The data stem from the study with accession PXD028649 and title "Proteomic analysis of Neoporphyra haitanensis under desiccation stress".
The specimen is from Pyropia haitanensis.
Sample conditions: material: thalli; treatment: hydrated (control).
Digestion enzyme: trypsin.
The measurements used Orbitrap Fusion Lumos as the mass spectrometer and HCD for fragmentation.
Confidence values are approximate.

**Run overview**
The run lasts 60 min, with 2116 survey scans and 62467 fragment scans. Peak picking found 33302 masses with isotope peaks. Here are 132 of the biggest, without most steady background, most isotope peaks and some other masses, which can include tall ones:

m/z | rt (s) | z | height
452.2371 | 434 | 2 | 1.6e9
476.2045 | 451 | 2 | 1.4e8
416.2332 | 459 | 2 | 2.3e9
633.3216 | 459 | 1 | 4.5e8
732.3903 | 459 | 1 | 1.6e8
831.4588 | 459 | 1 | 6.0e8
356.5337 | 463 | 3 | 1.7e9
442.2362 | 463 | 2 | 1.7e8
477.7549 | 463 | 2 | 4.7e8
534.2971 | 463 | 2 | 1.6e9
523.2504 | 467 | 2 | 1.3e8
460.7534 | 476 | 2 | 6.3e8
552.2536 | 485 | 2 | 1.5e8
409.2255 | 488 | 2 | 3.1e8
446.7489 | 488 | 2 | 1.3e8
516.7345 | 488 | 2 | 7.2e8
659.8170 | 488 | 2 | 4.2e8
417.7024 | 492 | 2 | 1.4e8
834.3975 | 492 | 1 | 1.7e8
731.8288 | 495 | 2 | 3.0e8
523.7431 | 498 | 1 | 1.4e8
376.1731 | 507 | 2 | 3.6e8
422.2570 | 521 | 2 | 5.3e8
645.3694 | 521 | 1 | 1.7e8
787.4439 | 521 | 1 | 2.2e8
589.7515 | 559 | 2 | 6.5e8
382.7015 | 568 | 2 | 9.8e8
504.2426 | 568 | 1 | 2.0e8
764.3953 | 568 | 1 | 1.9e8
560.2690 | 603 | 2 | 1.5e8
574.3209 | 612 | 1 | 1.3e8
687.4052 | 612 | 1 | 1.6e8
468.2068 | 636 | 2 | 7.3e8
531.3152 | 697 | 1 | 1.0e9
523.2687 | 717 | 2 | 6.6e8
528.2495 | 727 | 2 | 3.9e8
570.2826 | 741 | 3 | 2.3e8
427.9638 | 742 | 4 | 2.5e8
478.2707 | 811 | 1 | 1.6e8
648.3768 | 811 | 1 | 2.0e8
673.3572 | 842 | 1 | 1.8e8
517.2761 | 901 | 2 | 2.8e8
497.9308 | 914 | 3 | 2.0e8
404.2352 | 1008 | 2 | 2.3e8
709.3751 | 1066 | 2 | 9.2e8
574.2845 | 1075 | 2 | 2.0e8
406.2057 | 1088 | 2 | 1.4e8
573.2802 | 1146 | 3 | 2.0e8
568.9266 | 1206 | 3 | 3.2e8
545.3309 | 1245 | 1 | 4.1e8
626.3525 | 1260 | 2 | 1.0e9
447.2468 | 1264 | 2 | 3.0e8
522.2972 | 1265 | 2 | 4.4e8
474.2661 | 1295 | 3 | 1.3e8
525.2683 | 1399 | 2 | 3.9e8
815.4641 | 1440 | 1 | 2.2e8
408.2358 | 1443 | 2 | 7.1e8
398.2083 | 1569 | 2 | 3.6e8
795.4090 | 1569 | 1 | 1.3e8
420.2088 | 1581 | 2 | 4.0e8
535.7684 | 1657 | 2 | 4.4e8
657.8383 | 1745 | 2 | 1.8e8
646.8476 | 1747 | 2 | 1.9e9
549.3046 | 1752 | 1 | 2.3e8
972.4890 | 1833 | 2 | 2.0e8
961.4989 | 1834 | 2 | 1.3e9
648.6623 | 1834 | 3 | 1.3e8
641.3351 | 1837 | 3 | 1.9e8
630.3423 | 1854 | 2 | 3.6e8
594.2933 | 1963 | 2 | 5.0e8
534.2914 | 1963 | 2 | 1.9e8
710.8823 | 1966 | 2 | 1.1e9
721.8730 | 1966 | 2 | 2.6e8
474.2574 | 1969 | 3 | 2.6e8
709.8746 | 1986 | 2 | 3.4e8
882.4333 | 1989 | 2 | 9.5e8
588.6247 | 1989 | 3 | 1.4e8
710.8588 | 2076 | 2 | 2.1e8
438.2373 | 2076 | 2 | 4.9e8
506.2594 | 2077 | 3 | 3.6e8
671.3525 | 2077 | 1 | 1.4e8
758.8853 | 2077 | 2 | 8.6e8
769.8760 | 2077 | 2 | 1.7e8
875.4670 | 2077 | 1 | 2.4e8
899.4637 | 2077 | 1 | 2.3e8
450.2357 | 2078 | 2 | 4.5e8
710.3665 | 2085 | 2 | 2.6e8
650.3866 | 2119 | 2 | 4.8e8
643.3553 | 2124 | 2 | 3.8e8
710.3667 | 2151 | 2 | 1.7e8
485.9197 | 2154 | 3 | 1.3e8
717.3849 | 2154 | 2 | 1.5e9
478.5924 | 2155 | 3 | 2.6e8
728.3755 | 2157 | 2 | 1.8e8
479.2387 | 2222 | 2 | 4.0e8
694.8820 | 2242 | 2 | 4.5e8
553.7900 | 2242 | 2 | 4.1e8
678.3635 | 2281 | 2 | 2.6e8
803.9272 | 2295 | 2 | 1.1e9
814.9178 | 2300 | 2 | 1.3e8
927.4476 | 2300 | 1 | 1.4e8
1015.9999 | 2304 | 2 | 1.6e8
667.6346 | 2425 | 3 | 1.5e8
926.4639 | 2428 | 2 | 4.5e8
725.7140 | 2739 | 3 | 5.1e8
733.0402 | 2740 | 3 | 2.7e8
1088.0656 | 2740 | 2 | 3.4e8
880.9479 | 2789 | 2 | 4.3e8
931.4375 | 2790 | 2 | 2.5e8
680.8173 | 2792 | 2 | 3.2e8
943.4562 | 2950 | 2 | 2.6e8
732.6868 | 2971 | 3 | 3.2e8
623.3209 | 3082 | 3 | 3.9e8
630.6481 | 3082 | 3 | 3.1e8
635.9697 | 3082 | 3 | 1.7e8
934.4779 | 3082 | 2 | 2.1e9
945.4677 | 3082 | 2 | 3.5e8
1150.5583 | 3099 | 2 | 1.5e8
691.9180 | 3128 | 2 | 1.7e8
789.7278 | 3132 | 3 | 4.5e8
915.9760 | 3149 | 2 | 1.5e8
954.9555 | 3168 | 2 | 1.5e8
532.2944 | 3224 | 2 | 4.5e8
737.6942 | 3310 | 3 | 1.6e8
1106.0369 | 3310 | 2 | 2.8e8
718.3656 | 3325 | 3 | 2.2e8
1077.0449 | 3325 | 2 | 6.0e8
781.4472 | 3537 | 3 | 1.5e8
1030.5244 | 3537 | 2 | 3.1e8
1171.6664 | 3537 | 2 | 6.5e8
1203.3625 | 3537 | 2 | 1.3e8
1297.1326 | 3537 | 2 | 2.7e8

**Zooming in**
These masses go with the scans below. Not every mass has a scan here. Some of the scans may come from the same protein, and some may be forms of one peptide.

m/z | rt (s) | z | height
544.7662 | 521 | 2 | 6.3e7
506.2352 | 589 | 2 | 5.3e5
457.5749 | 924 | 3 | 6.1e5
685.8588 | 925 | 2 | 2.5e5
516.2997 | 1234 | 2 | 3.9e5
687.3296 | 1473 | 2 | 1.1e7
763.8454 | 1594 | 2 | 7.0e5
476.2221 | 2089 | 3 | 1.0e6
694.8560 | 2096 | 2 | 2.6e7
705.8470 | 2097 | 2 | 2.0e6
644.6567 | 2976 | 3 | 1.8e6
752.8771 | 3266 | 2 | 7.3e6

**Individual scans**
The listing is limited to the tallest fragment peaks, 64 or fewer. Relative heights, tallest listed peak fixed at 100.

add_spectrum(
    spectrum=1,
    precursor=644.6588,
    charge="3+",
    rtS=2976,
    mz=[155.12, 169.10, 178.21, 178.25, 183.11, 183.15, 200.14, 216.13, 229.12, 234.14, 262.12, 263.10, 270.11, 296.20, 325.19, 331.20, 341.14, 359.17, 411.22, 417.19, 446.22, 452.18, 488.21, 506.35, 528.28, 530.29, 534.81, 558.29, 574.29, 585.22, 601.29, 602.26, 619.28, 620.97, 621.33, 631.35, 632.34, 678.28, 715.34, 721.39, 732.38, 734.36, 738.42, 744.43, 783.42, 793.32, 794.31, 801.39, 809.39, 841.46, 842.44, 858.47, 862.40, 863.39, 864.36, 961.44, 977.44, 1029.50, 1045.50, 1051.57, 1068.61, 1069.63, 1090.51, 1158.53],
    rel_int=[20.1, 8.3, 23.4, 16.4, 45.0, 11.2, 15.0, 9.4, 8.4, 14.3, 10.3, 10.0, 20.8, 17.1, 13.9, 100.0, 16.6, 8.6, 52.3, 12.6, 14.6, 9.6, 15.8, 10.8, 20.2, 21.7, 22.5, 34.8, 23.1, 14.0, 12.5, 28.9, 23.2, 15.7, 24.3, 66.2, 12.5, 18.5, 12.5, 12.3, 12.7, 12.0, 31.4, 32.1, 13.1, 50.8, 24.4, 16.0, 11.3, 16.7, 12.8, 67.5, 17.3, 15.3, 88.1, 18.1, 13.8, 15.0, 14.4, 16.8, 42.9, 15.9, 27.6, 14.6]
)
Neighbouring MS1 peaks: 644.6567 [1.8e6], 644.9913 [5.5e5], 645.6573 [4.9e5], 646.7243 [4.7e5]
Peak labels: y2 234.14, y3 331.20, y4 446.22, y6 631.35, y7 744.43, y8 858.47, y10 1068.61, y10++ 534.81, b2 169.10, b4 341.14, b5 488.21, b6 602.26, b8 864.36, b15++ 801.39, y2-H2O 216.13, y8-NH3 841.46, y10-NH3 1051.57, b6-NH3 585.22, int. FN 262.12, int. DF 263.10, int. PGD 270.11, int. PLN 325.19
Assignment: APGDFNFDPLNLGKDPSK, probability 0.99

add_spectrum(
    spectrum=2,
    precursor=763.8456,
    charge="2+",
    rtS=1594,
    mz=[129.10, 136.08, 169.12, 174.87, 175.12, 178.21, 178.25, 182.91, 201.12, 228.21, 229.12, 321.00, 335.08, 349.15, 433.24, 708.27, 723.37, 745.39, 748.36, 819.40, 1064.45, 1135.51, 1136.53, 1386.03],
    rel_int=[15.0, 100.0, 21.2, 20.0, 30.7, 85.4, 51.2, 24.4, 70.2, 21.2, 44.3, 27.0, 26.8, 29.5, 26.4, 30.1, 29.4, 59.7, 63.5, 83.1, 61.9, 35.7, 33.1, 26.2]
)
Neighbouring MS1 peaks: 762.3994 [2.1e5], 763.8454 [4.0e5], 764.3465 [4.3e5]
Peak labels: y4 433.24, y7 748.36, y8 819.40, y10 1064.45, y11 1135.51, b2 229.12, y1-H2O 129.10, a2 201.12, int. YAN 349.15, immonium Y 136.08
Assignment: DLYANMAGEENATK, probability 0.90

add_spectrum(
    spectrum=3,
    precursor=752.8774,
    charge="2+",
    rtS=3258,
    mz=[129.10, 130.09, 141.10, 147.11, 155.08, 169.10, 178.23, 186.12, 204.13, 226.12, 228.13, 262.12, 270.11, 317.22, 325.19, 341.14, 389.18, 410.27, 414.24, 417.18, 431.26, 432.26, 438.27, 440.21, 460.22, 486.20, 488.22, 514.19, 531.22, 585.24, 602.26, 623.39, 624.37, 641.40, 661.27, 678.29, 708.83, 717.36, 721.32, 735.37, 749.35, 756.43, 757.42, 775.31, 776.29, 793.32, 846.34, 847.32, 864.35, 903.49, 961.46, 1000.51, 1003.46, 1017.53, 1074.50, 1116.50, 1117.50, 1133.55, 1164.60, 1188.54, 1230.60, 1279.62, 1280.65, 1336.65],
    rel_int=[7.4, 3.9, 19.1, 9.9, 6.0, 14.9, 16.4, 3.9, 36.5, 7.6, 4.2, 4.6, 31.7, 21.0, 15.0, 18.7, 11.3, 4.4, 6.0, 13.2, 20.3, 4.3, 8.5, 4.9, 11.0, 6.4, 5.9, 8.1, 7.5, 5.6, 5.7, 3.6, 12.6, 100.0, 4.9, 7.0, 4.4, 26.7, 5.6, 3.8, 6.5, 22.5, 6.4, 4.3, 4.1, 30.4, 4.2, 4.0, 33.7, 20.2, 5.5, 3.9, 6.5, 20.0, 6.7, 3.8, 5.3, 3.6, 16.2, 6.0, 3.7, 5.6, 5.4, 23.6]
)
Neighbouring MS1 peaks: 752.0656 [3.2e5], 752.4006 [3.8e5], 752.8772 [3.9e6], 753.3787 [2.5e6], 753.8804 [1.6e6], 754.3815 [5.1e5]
Relative to scan 1, this peptide measures about 427.21 Da lighter. The peaks in common include scan 1's b2, b4, b5, b6 and b8. Moved by the same mass: that scan's y6 to 204.13 (y2 here), y7 to 317.22 (y3 here), y8 to 431.26 (y4 here), y10 to 641.40 (y6 here).
Peak labels: y1 147.11, y2 204.13, y3 317.22, y4 431.26, y6 641.40, y7 756.43, y8 903.49, y9 1017.53, y10 1164.60, y11 1279.62, y12 1336.65, y13++ 717.36, b2 169.10, b3 226.12, b4 341.14, b5 488.22, b6 602.26, b8 864.35, b10 1074.50, b11 1188.54, y1-H2O 129.10, y1-NH3 130.09, y2-H2O 186.12, y4-NH3 414.24, y6-NH3 624.37, y9-NH3 1000.51, y13-NH3++ 708.83, b6-NH3 585.24, b8-H2O 846.34, b8-NH3 847.32, a2 141.10, a5 460.22, int. PG 155.08, int. FN 262.12, int. PGD 270.11, int. PLN 325.19, int. PGDF 417.18, int. PLNL 438.27, int. DPLN 440.21, int. PGDFN 531.22, int. PGDFNF 678.29
Assignment: APGDFNFDPLNLGK, probability 0.99

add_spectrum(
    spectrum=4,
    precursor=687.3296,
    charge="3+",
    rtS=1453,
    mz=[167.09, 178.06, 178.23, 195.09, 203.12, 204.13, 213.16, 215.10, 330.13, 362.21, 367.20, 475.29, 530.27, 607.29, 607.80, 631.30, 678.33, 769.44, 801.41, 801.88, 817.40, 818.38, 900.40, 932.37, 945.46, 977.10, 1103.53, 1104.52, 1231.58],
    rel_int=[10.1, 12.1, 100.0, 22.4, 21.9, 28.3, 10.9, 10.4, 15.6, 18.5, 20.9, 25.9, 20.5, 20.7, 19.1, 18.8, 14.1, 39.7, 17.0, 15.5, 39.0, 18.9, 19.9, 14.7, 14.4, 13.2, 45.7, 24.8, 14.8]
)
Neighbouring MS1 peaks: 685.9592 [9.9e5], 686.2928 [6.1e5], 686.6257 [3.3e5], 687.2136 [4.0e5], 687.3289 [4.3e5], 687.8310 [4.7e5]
Peak labels: no assignments
Assignment: not identified

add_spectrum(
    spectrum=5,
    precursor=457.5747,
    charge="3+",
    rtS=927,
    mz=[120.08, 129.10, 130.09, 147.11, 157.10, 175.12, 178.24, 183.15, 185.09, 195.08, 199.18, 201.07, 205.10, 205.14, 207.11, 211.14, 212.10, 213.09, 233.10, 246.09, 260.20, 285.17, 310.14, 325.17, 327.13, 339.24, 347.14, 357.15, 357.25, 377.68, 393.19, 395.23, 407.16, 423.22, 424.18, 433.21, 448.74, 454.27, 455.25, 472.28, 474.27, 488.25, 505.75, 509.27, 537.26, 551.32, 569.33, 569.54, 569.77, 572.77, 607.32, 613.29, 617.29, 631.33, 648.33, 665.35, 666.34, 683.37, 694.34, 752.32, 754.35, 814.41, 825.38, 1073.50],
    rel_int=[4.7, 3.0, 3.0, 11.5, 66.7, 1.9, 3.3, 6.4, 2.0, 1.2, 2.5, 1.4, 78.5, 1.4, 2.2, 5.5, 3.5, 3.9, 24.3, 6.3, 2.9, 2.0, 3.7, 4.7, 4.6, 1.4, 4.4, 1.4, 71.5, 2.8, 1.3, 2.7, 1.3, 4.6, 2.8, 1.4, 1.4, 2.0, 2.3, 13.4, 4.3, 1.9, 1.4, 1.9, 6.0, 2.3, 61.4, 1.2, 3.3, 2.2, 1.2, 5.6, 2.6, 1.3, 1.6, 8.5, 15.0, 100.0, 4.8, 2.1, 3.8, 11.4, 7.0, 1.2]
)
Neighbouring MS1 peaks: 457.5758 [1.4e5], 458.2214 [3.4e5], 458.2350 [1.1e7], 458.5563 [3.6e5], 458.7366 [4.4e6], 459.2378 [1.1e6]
Peak labels: y1 175.12, y4 488.25, y5 617.29, y6 754.35, y6++ 377.68, y9 1073.50, y10++ 572.77, a2 199.18
Assignment: IIAYGVHESPER, probability 0.90

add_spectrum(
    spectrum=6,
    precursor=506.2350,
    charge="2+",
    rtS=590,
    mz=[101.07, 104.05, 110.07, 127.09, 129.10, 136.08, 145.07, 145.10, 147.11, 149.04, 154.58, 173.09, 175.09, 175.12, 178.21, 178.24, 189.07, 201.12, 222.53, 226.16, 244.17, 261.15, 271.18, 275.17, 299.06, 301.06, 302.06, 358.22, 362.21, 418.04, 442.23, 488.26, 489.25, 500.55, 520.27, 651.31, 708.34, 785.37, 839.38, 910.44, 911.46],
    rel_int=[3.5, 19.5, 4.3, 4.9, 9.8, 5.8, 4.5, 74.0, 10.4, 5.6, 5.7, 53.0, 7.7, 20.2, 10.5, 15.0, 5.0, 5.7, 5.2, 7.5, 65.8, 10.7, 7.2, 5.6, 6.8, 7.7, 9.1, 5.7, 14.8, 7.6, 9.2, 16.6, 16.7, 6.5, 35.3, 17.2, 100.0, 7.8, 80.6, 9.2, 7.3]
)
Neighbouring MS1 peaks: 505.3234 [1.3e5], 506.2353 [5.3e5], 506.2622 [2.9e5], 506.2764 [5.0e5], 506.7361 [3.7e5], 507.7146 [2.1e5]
Peak labels: y1 147.11, y3 261.15, y4 362.21, y6 520.27, y7 651.31, y8 708.34, y9 839.38, b2 173.09, y1-H2O 129.10, a2 145.10, int. MG 189.07, immonium M 104.05
Assignment: TAMGMGTTGGK, probability 0.99

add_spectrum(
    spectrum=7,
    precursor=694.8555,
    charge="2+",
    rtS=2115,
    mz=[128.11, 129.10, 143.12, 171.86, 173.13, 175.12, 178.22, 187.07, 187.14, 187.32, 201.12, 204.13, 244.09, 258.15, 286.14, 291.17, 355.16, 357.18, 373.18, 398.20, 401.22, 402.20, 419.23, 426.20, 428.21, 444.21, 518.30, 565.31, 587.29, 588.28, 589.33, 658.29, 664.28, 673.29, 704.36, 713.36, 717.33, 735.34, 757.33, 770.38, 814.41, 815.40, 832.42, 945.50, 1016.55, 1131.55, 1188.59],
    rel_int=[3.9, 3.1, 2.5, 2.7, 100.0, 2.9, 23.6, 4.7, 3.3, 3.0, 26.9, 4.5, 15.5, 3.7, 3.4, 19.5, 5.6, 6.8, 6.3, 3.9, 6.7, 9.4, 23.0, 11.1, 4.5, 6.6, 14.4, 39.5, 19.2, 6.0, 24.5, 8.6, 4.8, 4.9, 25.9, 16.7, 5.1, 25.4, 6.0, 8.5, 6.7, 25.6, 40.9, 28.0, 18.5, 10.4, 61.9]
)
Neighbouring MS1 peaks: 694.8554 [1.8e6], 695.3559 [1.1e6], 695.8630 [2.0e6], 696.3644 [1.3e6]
Peak labels: y2 204.13, y3 291.17, y4 419.23, y5 518.30, y6 589.33, y7 704.36, y8 832.42, y9 945.50, y10 1016.55, y11 1131.55, y12 1188.59, b2 201.12, b3 258.15, b4 373.18, b5 444.21, y4-H2O 401.22, y4-NH3 402.20, y8-H2O 814.41, y8-NH3 815.40, b4-H2O 355.16, b5-H2O 426.20, a2 173.13, int. DA 187.07, int. QD 244.09, int. LQD 357.18
Assignment: SIGDALQDAVQSGK, probability 0.99

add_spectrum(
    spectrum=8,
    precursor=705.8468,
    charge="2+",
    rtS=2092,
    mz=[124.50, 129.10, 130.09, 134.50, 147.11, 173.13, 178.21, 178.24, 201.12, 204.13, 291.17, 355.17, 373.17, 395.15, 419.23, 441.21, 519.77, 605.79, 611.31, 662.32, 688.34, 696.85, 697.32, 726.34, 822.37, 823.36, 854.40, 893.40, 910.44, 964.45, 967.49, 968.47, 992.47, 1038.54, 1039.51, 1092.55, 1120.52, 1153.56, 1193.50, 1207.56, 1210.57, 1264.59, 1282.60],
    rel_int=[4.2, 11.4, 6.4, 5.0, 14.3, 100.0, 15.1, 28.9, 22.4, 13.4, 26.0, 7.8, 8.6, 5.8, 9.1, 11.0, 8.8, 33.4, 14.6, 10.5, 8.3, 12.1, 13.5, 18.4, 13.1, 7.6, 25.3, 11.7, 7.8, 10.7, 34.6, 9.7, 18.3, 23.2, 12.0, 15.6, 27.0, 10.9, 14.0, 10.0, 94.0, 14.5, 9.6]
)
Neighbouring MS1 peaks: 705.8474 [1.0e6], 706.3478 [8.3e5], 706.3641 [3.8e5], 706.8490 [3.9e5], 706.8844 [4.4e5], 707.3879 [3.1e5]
Against scan 7, the neutral mass is about 21.98 Da heavier. Recurring here: scan 7's b2, b4, y2, y3 and y4. Shifted by that mass: that scan's y7 to 726.34, y8 to 854.40, y9 to 967.49, y12 to 1210.57.
Peak labels: y1 147.11, y2 204.13, y3 291.17, y4 419.23, y7 726.34, y8 854.40, y9 967.49, y10++ 519.77, y11 1153.56, y12 1210.57, y12++ 605.79, y13++ 662.32, b2 201.12, b4 373.17, b8 822.37, b9 893.40, b10 992.47, b11 1120.52, b12 1207.56, b13 1264.59, y1-H2O 129.10, y1-NH3 130.09, a2 173.13, prec-H2O++ 696.85
Assignment: SIGDALQDAVQSGK, carrying a sodium ion in place of a proton (+21.982 Da) at an undetermined site, probability 0.90

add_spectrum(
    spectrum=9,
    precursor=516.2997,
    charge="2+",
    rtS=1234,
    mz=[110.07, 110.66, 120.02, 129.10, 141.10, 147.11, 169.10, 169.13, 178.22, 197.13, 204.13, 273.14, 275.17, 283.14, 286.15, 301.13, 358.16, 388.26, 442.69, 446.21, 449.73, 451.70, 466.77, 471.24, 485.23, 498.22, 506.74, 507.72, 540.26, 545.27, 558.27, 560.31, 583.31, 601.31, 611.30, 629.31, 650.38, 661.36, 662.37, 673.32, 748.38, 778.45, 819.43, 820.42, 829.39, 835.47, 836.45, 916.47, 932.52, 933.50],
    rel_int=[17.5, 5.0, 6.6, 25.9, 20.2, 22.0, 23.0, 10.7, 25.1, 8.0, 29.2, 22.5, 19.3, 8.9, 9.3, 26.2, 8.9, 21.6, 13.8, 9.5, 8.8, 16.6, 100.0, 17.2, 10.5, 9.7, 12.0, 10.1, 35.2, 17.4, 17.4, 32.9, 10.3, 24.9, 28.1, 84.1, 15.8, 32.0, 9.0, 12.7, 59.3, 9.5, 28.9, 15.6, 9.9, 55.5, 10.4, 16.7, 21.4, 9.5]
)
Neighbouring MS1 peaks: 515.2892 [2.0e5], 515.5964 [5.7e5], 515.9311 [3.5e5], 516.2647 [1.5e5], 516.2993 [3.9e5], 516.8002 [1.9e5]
Peak labels: y1 147.11, y3 388.26, y5 650.38, y6 778.45, y7 835.47, y8 932.52, y8++ 466.77, b2 197.13, b5 545.27, y1-H2O 129.10, a2 169.13
Assignment: VPGQYVQIK, probability 0.99

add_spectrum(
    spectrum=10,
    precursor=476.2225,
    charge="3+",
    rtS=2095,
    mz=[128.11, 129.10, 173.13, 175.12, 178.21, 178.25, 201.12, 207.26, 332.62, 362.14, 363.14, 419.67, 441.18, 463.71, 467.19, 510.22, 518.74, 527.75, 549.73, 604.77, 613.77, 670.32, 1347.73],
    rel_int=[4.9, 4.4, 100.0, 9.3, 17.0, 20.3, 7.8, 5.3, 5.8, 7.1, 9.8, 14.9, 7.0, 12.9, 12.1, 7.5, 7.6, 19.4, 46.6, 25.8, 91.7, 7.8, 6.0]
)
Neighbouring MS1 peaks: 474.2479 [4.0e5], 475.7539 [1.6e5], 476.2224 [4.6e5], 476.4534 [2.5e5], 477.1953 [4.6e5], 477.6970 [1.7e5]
Peak labels: no assignments
Assignment: unassigned

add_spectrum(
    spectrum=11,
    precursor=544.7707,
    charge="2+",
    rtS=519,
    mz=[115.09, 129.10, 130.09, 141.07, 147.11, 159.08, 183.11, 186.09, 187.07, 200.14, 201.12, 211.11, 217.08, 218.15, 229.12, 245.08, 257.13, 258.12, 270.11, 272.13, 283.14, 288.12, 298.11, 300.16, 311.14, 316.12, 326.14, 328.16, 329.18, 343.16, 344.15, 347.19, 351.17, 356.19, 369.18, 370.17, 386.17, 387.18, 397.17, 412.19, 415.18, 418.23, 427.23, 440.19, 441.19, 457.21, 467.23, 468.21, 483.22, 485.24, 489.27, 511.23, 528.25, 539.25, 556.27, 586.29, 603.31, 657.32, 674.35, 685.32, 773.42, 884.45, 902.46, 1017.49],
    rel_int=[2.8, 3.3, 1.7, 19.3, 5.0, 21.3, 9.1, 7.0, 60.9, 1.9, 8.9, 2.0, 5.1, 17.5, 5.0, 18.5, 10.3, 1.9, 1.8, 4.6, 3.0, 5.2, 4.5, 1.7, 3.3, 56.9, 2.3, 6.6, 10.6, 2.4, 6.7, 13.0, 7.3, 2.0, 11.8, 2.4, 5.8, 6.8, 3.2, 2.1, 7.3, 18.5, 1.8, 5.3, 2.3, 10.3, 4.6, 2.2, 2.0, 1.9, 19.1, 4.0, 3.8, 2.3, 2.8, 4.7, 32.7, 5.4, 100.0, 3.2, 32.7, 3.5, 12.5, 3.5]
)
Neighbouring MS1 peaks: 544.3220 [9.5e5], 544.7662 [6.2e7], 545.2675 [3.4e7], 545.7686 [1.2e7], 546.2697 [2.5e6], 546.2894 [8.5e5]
Peak labels: no assignments
Assignment: no peptide assigned

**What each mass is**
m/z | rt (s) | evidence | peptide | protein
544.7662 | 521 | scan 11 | no label | -
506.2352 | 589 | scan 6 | TAMGMGTTGGK | Uncharacterized protein (A0ACC3CED5)
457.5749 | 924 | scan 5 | IIAYGVHESPER | Uncharacterized protein (A0ACC3CIH6)
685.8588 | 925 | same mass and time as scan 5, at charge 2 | IIAYGVHESPER | Uncharacterized protein (A0ACC3CIH6)
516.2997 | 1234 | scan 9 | VPGQYVQIK | Uncharacterized protein (A0ACC3C3Y6)
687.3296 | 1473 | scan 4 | no label | -
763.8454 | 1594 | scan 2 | DLYANMAGEENATK | Uncharacterized protein (A0ACC3CED5)
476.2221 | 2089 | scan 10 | no label | -
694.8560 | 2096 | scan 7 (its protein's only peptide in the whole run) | SIGDALQDAVQSGK | Uncharacterized protein (A0ACC3C546) (rests on one peptide)
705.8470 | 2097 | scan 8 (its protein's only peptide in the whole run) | SIGDALQDAVQSGK plus a sodium ion in place of a proton (+21.982 Da), site not determined | Uncharacterized protein (A0ACC3C546) (rests on one peptide)
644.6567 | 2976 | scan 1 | APGDFNFDPLNLGKDPSK | Uncharacterized protein (A0ACC3C8Q6)
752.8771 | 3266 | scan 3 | APGDFNFDPLNLGK | Uncharacterized protein (A0ACC3C8Q6)

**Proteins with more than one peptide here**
- Scans 1 and 3: 2 peptides of Uncharacterized protein (I4F81_009187, A0ACC3C8Q6, Pyropia yezoensis). These scans cover residues 155-172 of its 215 residues.
- Scans 2 and 6: 2 peptides of Uncharacterized protein (I4F81_010937, A0ACC3CED5, Pyropia yezoensis). These scans cover residues 157-170 and 355-365 of its 365 residues.